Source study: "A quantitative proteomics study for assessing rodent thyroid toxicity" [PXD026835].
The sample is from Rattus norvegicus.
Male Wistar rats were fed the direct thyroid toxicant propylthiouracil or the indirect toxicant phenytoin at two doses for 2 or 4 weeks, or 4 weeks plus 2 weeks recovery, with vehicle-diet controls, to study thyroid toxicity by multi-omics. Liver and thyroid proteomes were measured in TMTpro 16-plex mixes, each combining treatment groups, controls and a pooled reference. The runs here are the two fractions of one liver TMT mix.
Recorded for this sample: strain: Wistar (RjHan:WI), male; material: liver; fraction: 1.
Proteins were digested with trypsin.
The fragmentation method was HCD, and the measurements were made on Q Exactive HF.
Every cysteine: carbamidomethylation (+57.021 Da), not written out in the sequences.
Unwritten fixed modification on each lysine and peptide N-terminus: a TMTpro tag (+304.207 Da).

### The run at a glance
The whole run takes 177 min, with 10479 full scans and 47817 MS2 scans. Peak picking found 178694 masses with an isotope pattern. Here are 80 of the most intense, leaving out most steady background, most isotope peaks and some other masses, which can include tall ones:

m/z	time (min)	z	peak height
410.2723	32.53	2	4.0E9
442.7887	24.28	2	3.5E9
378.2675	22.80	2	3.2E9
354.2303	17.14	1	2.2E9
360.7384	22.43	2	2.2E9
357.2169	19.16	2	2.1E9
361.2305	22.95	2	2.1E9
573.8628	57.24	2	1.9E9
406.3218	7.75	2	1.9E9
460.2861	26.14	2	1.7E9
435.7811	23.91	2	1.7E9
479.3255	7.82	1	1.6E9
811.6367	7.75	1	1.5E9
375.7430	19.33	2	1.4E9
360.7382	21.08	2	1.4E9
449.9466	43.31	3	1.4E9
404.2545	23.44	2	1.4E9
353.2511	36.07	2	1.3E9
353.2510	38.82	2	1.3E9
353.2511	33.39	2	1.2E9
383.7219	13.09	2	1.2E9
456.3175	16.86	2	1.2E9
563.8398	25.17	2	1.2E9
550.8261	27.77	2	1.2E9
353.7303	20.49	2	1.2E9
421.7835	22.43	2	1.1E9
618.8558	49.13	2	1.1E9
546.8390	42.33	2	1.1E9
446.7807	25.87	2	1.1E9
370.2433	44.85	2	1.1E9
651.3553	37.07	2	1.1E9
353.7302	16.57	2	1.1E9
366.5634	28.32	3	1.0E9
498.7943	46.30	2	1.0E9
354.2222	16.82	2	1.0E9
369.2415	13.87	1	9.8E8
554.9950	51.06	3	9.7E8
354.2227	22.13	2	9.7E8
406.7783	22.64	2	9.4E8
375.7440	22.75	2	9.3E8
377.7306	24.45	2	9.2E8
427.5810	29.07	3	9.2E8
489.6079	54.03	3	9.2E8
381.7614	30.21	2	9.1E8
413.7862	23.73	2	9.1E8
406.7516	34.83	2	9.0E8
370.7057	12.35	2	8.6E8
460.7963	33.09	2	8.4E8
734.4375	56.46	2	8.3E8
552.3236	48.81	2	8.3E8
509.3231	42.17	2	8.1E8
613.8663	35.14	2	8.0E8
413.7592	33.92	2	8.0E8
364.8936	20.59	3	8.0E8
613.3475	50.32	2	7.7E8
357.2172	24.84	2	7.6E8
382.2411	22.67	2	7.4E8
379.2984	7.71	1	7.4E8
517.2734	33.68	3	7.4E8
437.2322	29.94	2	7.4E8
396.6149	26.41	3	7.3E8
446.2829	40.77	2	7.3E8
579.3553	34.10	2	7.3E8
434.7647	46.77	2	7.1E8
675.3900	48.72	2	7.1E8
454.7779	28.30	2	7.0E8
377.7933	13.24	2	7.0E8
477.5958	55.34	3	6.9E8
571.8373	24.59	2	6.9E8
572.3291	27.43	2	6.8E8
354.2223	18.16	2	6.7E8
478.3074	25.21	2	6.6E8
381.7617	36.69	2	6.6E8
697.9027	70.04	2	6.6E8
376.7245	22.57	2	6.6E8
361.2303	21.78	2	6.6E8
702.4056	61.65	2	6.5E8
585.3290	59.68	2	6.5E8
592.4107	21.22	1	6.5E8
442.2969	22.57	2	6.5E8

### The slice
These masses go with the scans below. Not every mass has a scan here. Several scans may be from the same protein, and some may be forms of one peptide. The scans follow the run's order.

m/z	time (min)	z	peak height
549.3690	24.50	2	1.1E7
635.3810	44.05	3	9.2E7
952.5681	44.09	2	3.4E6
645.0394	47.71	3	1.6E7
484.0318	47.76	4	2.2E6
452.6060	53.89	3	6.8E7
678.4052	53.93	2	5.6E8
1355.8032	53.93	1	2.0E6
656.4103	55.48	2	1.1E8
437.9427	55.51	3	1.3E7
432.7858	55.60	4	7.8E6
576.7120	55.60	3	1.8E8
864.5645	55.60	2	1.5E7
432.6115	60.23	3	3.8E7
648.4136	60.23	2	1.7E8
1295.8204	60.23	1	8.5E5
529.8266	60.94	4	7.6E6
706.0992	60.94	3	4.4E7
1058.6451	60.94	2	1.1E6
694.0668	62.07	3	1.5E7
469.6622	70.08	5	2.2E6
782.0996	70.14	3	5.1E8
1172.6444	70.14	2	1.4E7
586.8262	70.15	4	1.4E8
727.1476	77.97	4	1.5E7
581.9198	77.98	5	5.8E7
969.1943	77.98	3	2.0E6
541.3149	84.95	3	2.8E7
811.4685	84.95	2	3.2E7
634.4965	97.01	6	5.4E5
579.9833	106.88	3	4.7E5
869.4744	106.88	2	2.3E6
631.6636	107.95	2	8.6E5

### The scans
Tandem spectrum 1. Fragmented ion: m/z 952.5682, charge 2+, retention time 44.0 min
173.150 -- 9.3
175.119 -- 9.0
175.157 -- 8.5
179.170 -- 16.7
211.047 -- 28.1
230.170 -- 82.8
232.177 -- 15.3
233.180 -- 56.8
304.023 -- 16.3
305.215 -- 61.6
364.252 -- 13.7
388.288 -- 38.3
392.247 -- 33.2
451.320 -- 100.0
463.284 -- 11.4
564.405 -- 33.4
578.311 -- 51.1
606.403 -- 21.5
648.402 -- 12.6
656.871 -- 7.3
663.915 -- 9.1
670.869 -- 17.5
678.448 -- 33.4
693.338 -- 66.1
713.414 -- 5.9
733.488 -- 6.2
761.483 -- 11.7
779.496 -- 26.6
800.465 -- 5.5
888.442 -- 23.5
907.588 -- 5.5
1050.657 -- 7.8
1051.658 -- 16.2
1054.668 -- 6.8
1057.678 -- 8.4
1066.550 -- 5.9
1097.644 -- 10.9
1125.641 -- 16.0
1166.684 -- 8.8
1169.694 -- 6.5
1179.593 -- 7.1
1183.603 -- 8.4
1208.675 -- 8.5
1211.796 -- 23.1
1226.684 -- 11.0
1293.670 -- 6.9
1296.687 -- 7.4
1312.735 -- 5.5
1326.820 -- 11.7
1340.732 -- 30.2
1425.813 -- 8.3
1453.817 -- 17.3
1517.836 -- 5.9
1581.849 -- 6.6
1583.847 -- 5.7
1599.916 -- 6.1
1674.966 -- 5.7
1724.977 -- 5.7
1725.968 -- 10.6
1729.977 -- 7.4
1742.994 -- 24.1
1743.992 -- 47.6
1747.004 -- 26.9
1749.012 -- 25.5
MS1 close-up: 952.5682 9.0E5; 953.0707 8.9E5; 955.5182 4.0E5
Identified fragments:
451.320,y1
564.405,y2
678.448,y3
779.496,y4
1211.796,y5
606.403,y5^2+
1326.820,y6
663.915,y6^2+
392.247,b1
463.284,b2
578.311,b3
693.338,b4
1125.641,b5
1226.684,b6
1340.732,b7
670.869,b7^2+
1453.817,b8
761.483,y4-18
1208.675,b6-18
364.252,a1
1097.644,a5
1312.735,a7
1425.813,a8
648.402,internal KTN
305.215,tag ion
Hits:
1. SADDKTNIK, near certain
Source protein: Hemoglobin subunit alpha-1/2 (Hba1, P01946) (or a close relative)

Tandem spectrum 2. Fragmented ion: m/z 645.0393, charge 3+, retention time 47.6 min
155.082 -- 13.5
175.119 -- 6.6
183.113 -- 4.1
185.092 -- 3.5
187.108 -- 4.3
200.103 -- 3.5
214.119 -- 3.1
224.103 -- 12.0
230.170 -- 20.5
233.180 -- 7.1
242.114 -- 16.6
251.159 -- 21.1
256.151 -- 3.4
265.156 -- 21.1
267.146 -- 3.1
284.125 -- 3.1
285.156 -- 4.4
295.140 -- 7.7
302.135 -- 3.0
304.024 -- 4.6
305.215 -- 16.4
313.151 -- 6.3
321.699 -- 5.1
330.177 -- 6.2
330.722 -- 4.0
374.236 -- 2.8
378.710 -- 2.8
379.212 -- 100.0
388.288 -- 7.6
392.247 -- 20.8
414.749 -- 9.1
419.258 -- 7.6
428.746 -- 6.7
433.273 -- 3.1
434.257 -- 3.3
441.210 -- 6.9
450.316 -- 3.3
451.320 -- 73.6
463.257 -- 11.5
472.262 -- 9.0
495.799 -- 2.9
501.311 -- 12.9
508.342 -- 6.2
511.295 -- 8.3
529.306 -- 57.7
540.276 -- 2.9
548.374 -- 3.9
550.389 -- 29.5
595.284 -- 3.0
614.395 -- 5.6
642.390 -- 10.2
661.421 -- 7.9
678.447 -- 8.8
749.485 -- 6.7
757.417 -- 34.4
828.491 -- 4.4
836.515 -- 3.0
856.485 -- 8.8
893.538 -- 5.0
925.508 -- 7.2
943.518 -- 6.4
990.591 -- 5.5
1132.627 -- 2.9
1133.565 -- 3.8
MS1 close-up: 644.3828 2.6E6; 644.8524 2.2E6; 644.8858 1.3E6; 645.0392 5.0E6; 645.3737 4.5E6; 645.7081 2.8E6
Identified fragments:
451.320,y1
550.389,y2
678.447,y3
749.485,y4
836.515,y5
893.538,y6
990.591,y7
495.799,y7^2+
392.247,b1
529.306,b2
265.156,b2^2+
642.390,b3
321.699,b3^2+
757.417,b4
379.212,b4^2+
856.485,b5
428.746,b5^2+
943.518,b6
472.262,b6^2+
661.421,y3-17
511.295,b2-18
256.151,b2-18^2+
925.508,b6-18
463.257,b6-18^2+
501.311,a2
614.395,a3
828.491,a5
155.082,internal PG
185.092,internal SP
187.108,internal VS
200.103,internal AQ
224.103,internal SPG-18
242.114,internal SPG
284.125,internal DVS-18
302.135,internal DVS
313.151,internal PGSA
441.210,internal PGSAQ
540.276,internal PGSAQV
305.215,tag ion
Hits:
1. SHIDVSPGSAQVK, near certain
Source protein: Hemoglobin subunit alpha-1/2 (Hba1, P01946) (or a close relative)

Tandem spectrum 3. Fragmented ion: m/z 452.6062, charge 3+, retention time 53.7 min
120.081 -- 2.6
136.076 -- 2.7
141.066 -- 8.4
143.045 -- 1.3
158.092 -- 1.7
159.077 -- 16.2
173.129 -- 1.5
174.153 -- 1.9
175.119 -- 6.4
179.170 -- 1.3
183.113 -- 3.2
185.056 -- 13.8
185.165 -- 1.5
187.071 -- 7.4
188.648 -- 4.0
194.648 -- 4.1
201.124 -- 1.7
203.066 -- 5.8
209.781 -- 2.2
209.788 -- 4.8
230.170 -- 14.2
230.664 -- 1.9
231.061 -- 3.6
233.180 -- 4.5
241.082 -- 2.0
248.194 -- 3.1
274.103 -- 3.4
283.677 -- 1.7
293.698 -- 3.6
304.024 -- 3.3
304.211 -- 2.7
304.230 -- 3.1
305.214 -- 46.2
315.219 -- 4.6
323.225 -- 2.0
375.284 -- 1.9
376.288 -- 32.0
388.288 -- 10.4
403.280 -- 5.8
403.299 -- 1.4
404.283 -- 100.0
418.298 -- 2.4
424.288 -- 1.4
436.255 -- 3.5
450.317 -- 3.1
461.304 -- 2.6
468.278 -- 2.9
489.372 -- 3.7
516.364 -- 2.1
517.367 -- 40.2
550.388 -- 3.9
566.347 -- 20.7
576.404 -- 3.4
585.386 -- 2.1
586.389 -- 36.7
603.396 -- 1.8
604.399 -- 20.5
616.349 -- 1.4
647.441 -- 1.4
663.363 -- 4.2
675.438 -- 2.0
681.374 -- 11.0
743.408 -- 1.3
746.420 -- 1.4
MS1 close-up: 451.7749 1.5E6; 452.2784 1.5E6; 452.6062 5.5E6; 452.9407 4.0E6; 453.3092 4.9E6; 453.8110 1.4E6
Identified fragments:
566.347,y2
283.677,y2^2+
681.374,y3
404.283,b1
517.367,b2
604.399,b3
675.438,b4
663.363,y3-18
586.389,b3-18
376.288,a1
489.372,a2
576.404,a3
647.441,a4
141.066,internal SA-18
159.077,internal SA
173.129,internal LS-28
183.113,internal LS-18
187.071,internal AD
201.124,internal LS
203.066,internal DD-28
231.061,internal DD
274.103,internal SAD
305.214,tag ion
Hits:
1. VLSADDK, very likely
Source protein: Hemoglobin subunit alpha-1/2 (Hba1, P01946) (or a close relative)

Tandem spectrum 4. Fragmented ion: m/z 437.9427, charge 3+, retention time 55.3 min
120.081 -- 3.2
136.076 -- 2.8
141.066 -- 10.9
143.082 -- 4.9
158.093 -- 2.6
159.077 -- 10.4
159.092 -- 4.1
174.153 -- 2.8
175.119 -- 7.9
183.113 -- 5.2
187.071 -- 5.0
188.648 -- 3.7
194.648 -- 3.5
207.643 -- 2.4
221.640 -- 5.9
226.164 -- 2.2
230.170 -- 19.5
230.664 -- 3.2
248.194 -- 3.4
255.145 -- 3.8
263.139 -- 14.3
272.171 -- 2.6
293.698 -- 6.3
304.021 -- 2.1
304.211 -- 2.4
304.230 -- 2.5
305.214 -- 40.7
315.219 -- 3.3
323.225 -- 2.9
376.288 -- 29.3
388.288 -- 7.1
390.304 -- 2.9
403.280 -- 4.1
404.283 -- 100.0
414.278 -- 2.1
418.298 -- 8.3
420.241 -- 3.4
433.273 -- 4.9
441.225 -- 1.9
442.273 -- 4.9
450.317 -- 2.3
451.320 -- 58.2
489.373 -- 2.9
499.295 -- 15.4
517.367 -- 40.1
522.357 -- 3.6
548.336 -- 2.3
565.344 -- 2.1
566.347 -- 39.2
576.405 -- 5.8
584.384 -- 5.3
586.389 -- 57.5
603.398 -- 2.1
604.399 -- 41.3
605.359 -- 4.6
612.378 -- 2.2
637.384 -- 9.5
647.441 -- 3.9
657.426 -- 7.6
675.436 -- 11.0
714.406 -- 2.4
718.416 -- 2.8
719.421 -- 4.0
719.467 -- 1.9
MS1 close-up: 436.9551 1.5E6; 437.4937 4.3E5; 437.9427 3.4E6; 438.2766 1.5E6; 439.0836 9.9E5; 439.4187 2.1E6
Identified fragments:
451.320,y1
226.164,y1^2+
566.347,y2
637.384,y3
404.283,b1
517.367,b2
604.399,b3
675.436,b4
548.336,y2-18
586.389,b3-18
657.426,b4-18
376.288,a1
489.373,a2
576.405,a3
647.441,a4
141.066,internal SA-18
143.082,internal AA
159.077,internal SA
187.071,internal AD
305.214,tag ion
Hits:
1. VLSAADK, very likely
Source protein: a variant or close relative of Hemoglobin subunit alpha-1/2 (Hba1, P01946)

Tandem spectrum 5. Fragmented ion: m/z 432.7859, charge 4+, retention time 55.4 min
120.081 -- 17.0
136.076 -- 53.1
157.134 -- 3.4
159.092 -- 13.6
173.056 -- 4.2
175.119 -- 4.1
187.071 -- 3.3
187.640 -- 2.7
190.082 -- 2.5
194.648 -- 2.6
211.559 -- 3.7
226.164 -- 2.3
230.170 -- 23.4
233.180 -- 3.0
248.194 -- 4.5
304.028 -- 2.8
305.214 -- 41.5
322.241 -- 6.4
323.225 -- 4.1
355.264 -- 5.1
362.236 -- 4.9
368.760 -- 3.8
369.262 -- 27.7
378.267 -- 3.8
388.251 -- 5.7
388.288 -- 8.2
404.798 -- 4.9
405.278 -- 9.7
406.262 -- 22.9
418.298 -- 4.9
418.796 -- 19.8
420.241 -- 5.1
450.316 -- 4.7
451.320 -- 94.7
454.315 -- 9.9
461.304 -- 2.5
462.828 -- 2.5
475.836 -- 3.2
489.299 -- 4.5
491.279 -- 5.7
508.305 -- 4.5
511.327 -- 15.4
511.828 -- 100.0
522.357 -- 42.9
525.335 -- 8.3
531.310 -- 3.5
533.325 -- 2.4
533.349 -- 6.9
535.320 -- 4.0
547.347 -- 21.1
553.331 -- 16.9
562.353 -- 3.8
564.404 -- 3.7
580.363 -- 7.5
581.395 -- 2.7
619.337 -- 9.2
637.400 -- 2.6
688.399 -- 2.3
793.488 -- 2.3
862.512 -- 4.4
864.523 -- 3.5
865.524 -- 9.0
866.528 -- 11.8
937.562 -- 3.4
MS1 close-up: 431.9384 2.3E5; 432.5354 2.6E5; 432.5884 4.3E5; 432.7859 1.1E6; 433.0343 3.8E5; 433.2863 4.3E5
Identified fragments:
451.320,y1
226.164,y1^2+
522.357,y2
369.262,b1^2+
418.796,b2^2+
454.315,b3^2+
511.828,b4^2+
547.347,b5^2+
187.071,internal AD
305.214,tag ion
Hits:
1. KVADALAK, near certain
Source protein: Hemoglobin subunit alpha-1/2 (Hba1, P01946) (or a close relative)

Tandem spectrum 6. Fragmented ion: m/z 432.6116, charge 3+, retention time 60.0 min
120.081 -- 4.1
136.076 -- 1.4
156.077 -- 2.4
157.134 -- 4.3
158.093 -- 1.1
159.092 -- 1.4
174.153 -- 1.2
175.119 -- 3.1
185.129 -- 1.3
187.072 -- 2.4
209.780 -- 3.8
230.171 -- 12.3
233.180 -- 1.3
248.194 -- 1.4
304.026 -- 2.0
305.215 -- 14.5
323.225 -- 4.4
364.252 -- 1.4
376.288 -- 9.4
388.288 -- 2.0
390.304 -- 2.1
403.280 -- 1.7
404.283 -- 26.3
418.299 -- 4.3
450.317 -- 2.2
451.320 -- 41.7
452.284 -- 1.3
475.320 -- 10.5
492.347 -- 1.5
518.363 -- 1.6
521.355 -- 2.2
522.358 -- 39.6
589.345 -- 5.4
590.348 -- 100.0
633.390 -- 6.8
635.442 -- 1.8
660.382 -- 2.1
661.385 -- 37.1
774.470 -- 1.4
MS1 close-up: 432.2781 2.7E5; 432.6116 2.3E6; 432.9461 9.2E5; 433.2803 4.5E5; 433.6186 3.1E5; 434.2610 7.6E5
Identified fragments:
451.320,y1
522.358,y2
635.442,y3
404.283,b1
475.320,b2
590.348,b3
661.385,b4
774.470,b5
376.288,a1
633.390,a4
157.134,internal AL-28
185.129,internal AL
187.072,internal AD
305.215,tag ion
Hits:
1. VADALAK, near certain
Source protein: Hemoglobin subunit alpha-1/2 (Hba1, P01946) (or a close relative)

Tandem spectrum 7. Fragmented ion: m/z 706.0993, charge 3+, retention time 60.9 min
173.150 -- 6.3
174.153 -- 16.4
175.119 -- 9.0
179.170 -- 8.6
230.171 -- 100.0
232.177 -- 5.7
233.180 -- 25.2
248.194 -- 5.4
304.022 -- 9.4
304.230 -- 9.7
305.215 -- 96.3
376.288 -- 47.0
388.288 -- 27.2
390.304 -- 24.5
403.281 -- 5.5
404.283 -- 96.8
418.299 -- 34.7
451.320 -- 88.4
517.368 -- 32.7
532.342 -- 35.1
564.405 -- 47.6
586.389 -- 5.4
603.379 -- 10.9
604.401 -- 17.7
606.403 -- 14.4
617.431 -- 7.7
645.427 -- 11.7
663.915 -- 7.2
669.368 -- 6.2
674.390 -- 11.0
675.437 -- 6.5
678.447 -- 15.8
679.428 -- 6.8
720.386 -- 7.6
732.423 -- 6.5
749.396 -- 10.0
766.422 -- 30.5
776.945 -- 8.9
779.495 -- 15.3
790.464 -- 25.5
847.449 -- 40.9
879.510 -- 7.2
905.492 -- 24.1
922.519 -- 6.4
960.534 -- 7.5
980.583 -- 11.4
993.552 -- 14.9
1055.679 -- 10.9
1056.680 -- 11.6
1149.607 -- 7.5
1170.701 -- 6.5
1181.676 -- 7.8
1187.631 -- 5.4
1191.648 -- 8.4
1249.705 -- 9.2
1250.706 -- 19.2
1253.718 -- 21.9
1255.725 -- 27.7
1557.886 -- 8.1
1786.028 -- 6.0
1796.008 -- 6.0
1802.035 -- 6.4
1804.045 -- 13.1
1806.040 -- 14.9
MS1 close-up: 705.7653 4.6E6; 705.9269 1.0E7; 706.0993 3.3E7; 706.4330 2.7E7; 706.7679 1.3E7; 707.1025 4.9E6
Compared with scan 1, this peptide measures about 212.15 Da heavier. The peaks in common include scan 1's y1, y2, y3, y4, y5^2+ and y6^2+. Shifted by that mass, divided by the ion's charge: scan 1's b1 to 604.401 (b3 here), b2 to 675.437 (b4 here), b3 to 790.464 (b5 here), b4 to 905.492 (b6 here), b7^2+ to 776.945 (b9^2+ here).
Identified fragments:
451.320,y1
564.405,y2
678.447,y3
779.495,y4
606.403,y5^2+
663.915,y6^2+
404.283,b1
517.368,b2
604.401,b3
675.437,b4
790.464,b5
905.492,b6
776.945,b9^2+
586.389,b3-18
376.288,a1
305.215,tag ion
Hits:
1. VLSADDKTNIK, near certain
Source protein: Hemoglobin subunit alpha-1/2 (Hba1, P01946) (or a close relative)

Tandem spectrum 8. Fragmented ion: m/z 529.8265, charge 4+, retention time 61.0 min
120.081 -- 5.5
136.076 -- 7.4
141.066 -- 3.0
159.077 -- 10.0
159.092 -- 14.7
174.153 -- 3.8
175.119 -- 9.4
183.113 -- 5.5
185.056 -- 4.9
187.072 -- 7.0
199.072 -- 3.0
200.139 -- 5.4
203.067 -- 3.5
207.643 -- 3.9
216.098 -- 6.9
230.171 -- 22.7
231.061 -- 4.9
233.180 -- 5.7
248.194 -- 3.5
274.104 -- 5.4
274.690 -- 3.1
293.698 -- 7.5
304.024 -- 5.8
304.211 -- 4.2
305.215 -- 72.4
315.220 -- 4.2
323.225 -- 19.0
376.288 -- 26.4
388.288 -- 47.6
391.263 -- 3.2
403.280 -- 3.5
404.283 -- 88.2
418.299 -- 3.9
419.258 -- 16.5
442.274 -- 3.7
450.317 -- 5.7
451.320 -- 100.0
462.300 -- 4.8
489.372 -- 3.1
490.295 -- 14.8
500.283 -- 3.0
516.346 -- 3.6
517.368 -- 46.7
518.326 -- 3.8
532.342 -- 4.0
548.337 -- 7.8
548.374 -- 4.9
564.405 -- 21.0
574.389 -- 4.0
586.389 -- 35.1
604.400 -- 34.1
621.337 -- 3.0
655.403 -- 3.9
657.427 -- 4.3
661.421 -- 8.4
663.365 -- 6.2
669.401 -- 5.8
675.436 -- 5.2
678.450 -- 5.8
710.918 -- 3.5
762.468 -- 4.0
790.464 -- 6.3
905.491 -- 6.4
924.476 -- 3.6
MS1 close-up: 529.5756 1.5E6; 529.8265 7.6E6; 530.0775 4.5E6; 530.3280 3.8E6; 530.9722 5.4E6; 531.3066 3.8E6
Same neutral mass as scan 7, at another charge and at about the same time. Recurring here: that scan's b2, b3, b4, b5, b6, y1, y2 and y3.
Identified fragments:
451.320,y1
564.405,y2
678.450,y3
404.283,b1
517.368,b2
604.400,b3
675.436,b4
790.464,b5
905.491,b6
669.401,b7^2+
661.421,y3-17
762.468,y4-17
655.403,y6-17^2+
586.389,b3-18
657.427,b4-18
710.918,b8-18^2+
376.288,a1
489.372,a2
141.066,internal SA-18
159.077,internal SA
187.072,internal AD
203.067,internal DD-28
216.098,internal TN
231.061,internal DD
274.104,internal SAD
548.337,internal DK
663.365,internal DDK
305.215,tag ion
Hits:
1. VLSADDKTNIK, near certain
Source protein: Hemoglobin subunit alpha-1/2 (Hba1, P01946) (or a close relative)

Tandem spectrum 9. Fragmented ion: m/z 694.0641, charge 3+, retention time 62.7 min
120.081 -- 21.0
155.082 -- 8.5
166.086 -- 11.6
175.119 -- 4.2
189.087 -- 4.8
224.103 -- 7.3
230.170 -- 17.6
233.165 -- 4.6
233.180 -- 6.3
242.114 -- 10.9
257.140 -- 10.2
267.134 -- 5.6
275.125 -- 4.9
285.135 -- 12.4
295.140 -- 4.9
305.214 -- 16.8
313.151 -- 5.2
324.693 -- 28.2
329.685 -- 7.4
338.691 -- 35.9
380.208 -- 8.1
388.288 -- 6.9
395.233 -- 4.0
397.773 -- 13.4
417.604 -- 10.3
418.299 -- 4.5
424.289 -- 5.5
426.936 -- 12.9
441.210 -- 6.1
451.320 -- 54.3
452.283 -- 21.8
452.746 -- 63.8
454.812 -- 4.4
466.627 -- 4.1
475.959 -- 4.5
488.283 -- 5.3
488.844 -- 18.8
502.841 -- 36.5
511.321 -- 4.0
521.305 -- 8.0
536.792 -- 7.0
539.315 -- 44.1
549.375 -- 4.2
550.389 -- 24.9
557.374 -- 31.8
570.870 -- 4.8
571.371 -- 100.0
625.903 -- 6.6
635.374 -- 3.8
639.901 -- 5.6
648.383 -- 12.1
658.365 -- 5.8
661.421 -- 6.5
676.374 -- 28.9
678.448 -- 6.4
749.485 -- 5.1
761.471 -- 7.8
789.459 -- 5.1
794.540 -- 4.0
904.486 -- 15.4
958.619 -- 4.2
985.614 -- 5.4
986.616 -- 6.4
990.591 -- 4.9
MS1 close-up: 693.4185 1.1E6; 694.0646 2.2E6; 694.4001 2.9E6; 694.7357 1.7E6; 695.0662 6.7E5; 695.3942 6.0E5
Relative to scan 2, this peptide measures about 147.07 Da heavier. Shared peaks include scan 2's y1, y2, y3, y4 and y7. Moved by the same mass, divided by the ion's charge: that scan's b1 to 539.315 (b2 here), b2 to 676.374 (b3 here), b2^2+ to 338.691 (b3^2+ here), b3 to 789.459 (b4 here), b3^2+ to 395.233 (b4^2+ here).
Identified fragments:
451.320,y1
550.389,y2
678.448,y3
749.485,y4
990.591,y7
452.283,b1
539.315,b2
676.374,b3
338.691,b3^2+
789.459,b4
395.233,b4^2+
904.486,b5
452.746,b5^2+
661.421,y3-17
521.305,b2-18
658.365,b3-18
329.685,b3-18^2+
536.792,b7-18^2+
424.289,a1
511.321,a2
648.383,a3
155.082,internal PG
224.103,internal SPG-18
242.114,internal SPG
313.151,internal PGSA
441.210,internal PGSAQ
120.081,imm. F
305.214,tag ion
Hits:
1. FSHIDVSPGSAQVK, near certain
Source protein: Hemoglobin subunit alpha-1/2 (Hba1, P01946) (or a close relative)

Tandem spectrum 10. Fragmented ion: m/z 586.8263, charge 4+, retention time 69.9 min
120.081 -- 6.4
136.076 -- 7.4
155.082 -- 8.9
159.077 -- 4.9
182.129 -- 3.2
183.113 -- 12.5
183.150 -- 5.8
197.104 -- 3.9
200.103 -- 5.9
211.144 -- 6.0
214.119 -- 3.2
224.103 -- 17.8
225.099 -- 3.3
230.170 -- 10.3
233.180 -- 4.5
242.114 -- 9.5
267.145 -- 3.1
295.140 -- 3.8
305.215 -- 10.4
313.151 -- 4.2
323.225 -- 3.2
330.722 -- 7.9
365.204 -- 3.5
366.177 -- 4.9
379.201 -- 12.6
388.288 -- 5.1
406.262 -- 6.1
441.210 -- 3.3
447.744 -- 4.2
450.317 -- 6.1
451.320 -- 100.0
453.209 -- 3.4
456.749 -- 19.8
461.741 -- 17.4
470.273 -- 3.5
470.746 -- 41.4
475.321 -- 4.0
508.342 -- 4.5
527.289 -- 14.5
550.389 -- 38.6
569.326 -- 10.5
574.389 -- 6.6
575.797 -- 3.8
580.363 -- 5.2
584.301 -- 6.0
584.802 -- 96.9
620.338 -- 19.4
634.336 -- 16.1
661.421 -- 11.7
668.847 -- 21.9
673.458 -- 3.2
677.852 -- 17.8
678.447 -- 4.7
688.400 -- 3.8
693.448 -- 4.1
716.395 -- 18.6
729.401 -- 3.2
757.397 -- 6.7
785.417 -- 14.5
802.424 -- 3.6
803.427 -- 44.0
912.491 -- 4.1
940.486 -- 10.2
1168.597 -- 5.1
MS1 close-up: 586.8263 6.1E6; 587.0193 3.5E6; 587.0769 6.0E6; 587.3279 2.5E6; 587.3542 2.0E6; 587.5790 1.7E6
Relative to scan 9, the neutral mass is about 264.11 Da heavier. The peaks in common include scan 9's y1, y2 and y3. Moved by the same mass, divided by the ion's charge: that scan's b1 to 716.395 (b3 here), b2 to 803.427 (b4 here), b3 to 940.486 (b5 here), b3^2+ to 470.746 (b5^2+ here), b4^2+ to 527.289 (b6^2+ here).
Identified fragments:
451.320,y1
550.389,y2
678.447,y3
406.262,b1
569.326,b2
716.395,b3
803.427,b4
940.486,b5
470.746,b5^2+
527.289,b6^2+
1168.597,b7
584.802,b7^2+
634.336,b8^2+
677.852,b9^2+
661.421,y3-17
785.417,b4-18
461.741,b5-18^2+
575.797,b7-18^2+
668.847,b9-18^2+
688.400,a3
912.491,a5
155.082,internal PG
159.077,internal SA
197.104,internal SH-28
200.103,internal AQ
224.103,internal SPG-18
225.099,internal SH
242.114,internal SPG
313.151,internal PGSA
366.177,internal HID
441.210,internal PGSAQ
453.209,internal SHID
120.081,imm. F
136.076,imm. Y
305.215,tag ion
Hits:
1. TYFSHIDVSPGSAQVK, near certain
Source protein: Hemoglobin subunit alpha-1/2 (Hba1, P01946) (or a close relative)

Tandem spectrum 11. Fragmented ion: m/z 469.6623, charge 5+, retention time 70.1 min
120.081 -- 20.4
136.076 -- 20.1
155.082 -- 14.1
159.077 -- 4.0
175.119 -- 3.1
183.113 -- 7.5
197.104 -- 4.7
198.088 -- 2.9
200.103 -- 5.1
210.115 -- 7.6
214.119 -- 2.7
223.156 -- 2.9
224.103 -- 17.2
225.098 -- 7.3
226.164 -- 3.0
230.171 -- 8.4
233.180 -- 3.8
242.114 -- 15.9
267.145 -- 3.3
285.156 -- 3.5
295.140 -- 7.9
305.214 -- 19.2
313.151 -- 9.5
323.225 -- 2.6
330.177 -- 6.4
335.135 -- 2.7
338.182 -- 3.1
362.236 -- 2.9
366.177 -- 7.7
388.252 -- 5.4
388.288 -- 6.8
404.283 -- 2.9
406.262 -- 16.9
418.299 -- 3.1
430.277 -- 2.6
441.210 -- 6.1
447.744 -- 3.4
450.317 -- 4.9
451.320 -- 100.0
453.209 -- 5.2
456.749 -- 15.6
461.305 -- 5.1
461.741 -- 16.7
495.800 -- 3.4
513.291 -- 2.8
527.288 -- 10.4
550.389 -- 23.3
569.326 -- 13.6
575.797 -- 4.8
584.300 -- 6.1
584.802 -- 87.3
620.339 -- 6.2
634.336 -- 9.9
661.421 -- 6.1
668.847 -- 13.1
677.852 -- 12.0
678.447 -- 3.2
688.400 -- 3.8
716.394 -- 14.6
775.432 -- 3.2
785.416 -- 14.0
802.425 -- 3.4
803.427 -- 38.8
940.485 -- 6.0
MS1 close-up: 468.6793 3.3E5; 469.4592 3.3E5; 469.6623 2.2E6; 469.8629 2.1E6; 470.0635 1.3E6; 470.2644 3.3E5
The same neutral mass as scan 10, at another charge and at about the same time. The peaks in common include that scan's b5, b6^2+, b7^2+, b8^2+, b9^2+, y1, y2 and y3.
Identified fragments:
451.320,y1
226.164,y1^2+
550.389,y2
678.447,y3
495.800,y7^2+
406.262,b1
569.326,b2
716.394,b3
803.427,b4
940.485,b5
527.288,b6^2+
584.802,b7^2+
634.336,b8^2+
677.852,b9^2+
661.421,y3-17
785.416,b4-18
461.741,b5-18^2+
575.797,b7-18^2+
668.847,b9-18^2+
688.400,a3
775.432,a4
155.082,internal PG
159.077,internal SA
197.104,internal SH-28
200.103,internal AQ
224.103,internal SPG-18
225.098,internal SH
242.114,internal SPG
313.151,internal PGSA
338.182,internal SHI
366.177,internal HID
441.210,internal PGSAQ
453.209,internal SHID
120.081,imm. F
136.076,imm. Y
305.214,tag ion
Hits:
1. TYFSHIDVSPGSAQVK, near certain
Source protein: Hemoglobin subunit alpha-1/2 (Hba1, P01946) (or a close relative)

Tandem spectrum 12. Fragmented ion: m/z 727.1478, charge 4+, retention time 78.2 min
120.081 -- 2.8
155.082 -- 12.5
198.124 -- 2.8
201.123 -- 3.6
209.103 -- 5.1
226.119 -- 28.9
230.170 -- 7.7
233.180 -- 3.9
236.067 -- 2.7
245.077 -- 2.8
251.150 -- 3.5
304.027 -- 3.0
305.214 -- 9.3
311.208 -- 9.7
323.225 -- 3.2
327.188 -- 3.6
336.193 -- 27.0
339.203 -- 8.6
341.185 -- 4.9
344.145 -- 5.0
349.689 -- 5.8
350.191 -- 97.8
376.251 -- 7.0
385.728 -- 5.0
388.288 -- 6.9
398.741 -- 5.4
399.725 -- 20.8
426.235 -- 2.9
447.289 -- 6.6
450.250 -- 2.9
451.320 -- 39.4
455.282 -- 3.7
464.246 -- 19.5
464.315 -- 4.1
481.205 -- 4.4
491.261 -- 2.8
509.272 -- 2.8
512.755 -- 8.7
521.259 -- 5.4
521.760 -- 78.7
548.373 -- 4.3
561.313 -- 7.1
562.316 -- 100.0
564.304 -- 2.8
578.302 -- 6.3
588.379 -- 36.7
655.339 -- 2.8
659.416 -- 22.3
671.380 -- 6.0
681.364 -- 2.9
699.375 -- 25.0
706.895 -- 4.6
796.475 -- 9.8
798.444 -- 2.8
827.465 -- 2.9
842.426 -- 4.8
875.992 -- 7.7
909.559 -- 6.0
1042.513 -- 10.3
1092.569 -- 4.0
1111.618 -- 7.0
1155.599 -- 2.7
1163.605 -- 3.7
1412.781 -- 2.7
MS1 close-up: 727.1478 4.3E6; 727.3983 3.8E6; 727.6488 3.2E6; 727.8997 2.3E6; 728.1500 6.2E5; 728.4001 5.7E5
Identified fragments:
451.320,y1
588.379,y2
659.416,y3
796.475,y4
398.741,y4^2+
909.559,y5
455.282,y5^2+
1111.618,y7
1412.781,y10
706.895,y10^2+
827.465,y13^2+
875.992,y14^2+
376.251,b1
447.289,b2
562.316,b3
699.375,b4
350.191,b4^2+
798.444,b5
399.725,b5^2+
464.246,b6^2+
1042.513,b7
521.760,b7^2+
1155.599,b8
578.302,b8^2+
655.339,b10^2+
681.364,b4-18
341.185,b4-18^2+
512.755,b7-18^2+
671.380,a4
155.082,internal PG
201.123,internal LS
209.103,internal HA
226.119,internal PGA
245.077,internal ED
251.150,internal LH
339.203,internal LPGA
344.145,internal VED
426.235,internal PGALS
481.205,internal DHVE
305.214,tag ion
Hits:
1. AADHVEDLPGALSTLSDLHAHK, near certain
Source protein: Hemoglobin subunit alpha-1/2 (Hba1, P01946) (or a close relative)

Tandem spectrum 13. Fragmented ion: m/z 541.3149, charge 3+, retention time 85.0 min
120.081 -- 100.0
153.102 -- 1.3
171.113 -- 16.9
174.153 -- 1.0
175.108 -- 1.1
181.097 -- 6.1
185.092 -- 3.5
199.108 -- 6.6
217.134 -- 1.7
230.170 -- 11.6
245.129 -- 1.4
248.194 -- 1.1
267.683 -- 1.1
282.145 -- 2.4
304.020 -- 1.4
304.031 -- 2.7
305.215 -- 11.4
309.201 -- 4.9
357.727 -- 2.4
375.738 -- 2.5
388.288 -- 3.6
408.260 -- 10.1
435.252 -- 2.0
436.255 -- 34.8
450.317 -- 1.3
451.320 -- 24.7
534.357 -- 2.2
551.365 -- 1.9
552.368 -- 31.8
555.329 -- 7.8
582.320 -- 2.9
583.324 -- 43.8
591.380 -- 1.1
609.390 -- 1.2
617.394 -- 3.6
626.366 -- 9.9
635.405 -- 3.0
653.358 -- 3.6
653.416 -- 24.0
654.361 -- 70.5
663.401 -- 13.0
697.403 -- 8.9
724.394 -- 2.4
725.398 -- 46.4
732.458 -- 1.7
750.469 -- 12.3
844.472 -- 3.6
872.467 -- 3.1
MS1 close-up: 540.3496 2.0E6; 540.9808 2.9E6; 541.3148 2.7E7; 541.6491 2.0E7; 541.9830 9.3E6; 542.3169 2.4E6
Identified fragments:
451.320,y1
552.368,y2
653.416,y3
750.469,y4
375.738,y4^2+
436.255,b1
583.324,b2
654.361,b3
725.398,b4
872.467,b5
534.357,y2-18
267.683,y2-18^2+
635.405,y3-18
732.458,y4-18
408.260,a1
555.329,a2
626.366,a3
697.403,a4
844.472,a5
171.113,internal PT-28
181.097,internal PT-18
199.108,internal PT
217.134,internal FP-28
245.129,internal FP
120.081,imm. F
305.215,tag ion
Hits:
1. MFAAFPTTK, near certain
Source protein: Hemoglobin subunit alpha-1/2 (Hba1, P01946) (or a close relative)

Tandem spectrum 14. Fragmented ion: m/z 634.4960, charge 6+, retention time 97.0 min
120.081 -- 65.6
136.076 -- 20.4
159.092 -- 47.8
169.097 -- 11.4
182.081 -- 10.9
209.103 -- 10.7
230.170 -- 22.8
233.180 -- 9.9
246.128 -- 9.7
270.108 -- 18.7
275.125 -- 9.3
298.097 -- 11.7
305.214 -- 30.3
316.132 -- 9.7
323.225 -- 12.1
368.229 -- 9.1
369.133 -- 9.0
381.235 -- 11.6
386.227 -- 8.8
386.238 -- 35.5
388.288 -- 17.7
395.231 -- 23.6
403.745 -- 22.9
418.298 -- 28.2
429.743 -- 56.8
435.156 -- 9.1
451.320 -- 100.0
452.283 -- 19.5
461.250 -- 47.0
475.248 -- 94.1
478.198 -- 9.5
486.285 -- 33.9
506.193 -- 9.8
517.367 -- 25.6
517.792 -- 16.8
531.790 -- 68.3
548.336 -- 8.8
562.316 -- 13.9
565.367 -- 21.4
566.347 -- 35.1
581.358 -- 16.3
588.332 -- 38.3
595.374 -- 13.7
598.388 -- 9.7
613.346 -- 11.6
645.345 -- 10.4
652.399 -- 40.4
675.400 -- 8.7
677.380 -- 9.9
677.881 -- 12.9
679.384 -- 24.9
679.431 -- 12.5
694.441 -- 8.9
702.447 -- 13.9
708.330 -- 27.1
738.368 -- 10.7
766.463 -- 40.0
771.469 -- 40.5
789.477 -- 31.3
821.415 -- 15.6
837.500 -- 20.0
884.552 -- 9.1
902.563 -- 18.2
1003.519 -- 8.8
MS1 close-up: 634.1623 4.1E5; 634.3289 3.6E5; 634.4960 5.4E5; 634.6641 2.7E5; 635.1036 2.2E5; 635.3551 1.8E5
Identified fragments:
451.320,y1
566.347,y2
679.431,y3
766.463,y4
837.500,y5
645.345,y9^2+
452.283,b1
565.367,b2
652.399,b3
395.231,b4^2+
475.248,b5^2+
531.790,b6^2+
588.332,b7^2+
548.336,y2-18
613.346,y9-64^2+
386.227,b4-18^2+
679.384,b9-18^2+
169.097,internal PA
209.103,internal HA
270.108,internal PGD
275.125,internal HH
298.097,internal HC
316.132,internal PAM[Oxidation]
369.133,internal ACH
435.156,internal CHH
506.193,internal ACHH
120.081,imm. F
305.214,tag ion
Hits:
1. FLSHCLLVTLACHHPGDFTPAM[Oxidation]HASLDK picked at isotope +2, very likely
Source protein: Hemoglobin subunit alpha-1/2 (Hba1, P01946) (or a close relative)

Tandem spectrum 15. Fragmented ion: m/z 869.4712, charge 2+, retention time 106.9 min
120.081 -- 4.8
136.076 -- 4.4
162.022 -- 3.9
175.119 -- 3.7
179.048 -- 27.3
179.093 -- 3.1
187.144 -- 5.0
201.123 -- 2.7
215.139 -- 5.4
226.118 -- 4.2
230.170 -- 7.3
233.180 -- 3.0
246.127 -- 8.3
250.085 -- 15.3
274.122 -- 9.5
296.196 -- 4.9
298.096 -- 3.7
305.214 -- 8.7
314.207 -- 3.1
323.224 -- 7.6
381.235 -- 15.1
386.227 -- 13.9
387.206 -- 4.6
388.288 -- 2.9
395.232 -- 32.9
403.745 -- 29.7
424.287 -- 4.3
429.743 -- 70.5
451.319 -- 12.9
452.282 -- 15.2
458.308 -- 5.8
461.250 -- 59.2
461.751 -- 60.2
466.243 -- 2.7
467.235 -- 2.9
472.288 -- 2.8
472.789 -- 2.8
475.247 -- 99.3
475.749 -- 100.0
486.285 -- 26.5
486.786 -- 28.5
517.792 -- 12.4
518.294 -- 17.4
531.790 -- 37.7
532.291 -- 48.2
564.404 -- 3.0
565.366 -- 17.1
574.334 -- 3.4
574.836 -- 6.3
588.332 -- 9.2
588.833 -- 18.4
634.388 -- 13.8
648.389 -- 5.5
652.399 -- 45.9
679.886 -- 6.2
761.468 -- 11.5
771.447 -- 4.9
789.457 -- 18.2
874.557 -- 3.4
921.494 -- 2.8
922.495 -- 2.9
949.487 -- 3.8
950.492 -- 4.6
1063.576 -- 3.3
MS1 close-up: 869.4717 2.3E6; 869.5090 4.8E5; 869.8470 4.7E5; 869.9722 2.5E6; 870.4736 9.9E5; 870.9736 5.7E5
Identified fragments:
179.048,y1
250.085,y2
452.282,b1
565.366,b2
652.399,b3
789.457,b4
949.487,b5
531.790,b6^2+
588.332,b7^2+
634.388,b3-18
771.447,b4-18
424.287,a1
921.494,a5
296.196,internal LVT-18
314.207,internal LVT
387.206,internal CLL
120.081,imm. F
305.214,tag ion
532.291,b6^2+ isotope
922.495,a5 isotope
Hits:
1. FLSHCLLVTLAC, near certain
Source protein: Hemoglobin subunit alpha-1/2 (Hba1, P01946) (or a close relative)

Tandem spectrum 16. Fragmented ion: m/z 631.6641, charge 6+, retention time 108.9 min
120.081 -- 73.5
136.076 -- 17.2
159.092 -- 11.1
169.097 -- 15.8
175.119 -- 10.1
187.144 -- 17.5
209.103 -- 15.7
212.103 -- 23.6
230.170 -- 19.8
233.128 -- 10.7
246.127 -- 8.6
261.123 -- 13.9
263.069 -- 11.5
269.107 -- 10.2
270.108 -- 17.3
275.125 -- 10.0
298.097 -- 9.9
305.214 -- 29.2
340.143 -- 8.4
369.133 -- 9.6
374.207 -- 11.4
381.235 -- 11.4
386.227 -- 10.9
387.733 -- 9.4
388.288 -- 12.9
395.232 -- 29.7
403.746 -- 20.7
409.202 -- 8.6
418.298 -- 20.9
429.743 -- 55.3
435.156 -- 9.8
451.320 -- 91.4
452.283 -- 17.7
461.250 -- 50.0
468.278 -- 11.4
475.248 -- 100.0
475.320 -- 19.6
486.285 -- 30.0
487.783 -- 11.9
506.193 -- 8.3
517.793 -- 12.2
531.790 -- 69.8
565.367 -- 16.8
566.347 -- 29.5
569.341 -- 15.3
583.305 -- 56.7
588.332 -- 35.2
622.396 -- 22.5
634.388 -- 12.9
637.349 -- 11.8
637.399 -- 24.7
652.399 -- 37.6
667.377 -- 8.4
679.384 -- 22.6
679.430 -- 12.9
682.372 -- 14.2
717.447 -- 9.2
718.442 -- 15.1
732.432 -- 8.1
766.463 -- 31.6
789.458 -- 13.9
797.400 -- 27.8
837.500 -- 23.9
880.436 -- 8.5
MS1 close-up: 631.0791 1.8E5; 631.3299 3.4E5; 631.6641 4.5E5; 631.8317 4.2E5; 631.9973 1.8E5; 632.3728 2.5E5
Identified fragments:
451.320,y1
566.347,y2
679.430,y3
766.463,y4
837.500,y5
487.783,y6^2+
637.349,y9^2+
452.283,b1
565.367,b2
652.399,b3
789.458,b4
395.232,b4^2+
475.248,b5^2+
531.790,b6^2+
588.332,b7^2+
634.388,b3-18
386.227,b4-18^2+
679.384,b9-18^2+
169.097,internal PA
209.103,internal HA
269.107,internal MH
270.108,internal PGD
275.125,internal HH
298.097,internal HC
340.143,internal AMH
369.133,internal ACH
435.156,internal CHH
506.193,internal ACHH
120.081,imm. F
305.214,tag ion
Hits:
1. FLSHCLLVTLACHHPGDFTPAMHASLDK picked at isotope +1, near certain
Source protein: Hemoglobin subunit alpha-1/2 (Hba1, P01946) (or a close relative)

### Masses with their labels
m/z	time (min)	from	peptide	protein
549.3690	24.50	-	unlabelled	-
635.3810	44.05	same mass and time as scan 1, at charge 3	SADDKTNIK	Hba1 (or a close relative)
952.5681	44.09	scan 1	SADDKTNIK	Hba1 (or a close relative)
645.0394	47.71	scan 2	SHIDVSPGSAQVK	Hba1 (or a close relative)
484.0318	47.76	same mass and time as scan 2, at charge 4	SHIDVSPGSAQVK	Hba1 (or a close relative)
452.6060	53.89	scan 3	VLSADDK	Hba1 (or a close relative)
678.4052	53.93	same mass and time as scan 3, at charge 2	VLSADDK	Hba1 (or a close relative)
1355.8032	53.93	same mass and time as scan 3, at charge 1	VLSADDK	Hba1 (or a close relative)
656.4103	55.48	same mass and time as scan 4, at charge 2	VLSAADK	a variant or close relative of Hba1
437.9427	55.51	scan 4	VLSAADK	a variant or close relative of Hba1
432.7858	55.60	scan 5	KVADALAK	Hba1 (or a close relative)
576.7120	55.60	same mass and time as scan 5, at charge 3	KVADALAK	Hba1 (or a close relative)
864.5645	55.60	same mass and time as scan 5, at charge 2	KVADALAK	Hba1 (or a close relative)
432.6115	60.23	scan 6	VADALAK	Hba1 (or a close relative)
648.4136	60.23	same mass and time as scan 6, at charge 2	VADALAK	Hba1 (or a close relative)
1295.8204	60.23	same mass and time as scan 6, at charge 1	VADALAK	Hba1 (or a close relative)
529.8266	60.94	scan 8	VLSADDKTNIK	Hba1 (or a close relative)
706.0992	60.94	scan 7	VLSADDKTNIK	Hba1 (or a close relative)
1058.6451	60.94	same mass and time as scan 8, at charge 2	VLSADDKTNIK	Hba1 (or a close relative)
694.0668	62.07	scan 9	FSHIDVSPGSAQVK	Hba1 (or a close relative)
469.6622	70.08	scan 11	TYFSHIDVSPGSAQVK	Hba1 (or a close relative)
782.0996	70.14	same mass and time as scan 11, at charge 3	TYFSHIDVSPGSAQVK	Hba1 (or a close relative)
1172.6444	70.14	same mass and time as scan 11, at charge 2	TYFSHIDVSPGSAQVK	Hba1 (or a close relative)
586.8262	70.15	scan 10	TYFSHIDVSPGSAQVK	Hba1 (or a close relative)
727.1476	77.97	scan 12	AADHVEDLPGALSTLSDLHAHK	Hba1 (or a close relative)
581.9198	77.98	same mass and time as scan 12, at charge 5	AADHVEDLPGALSTLSDLHAHK	Hba1 (or a close relative)
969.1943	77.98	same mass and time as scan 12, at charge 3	AADHVEDLPGALSTLSDLHAHK	Hba1 (or a close relative)
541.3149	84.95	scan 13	MFAAFPTTK	Hba1 (or a close relative)
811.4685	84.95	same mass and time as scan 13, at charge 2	MFAAFPTTK	Hba1 (or a close relative)
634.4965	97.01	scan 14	FLSHCLLVTLACHHPGDFTPAM[Oxidation]HASLDK picked at isotope +2	Hba1 (or a close relative)
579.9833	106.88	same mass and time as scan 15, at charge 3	FLSHCLLVTLAC	Hba1 (or a close relative)
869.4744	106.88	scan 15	FLSHCLLVTLAC	Hba1 (or a close relative)
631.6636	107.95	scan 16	FLSHCLLVTLACHHPGDFTPAMHASLDK picked at isotope +1	Hba1 (or a close relative)

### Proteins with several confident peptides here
- Scans 1, 2, 3, 4, 5, 6, 7, 8, 9, 10, 11, 12, 13, 14, 15 and 16: 13 peptides of Hemoglobin subunit alpha-1/2 (Hba1, P01946) or of its close relatives.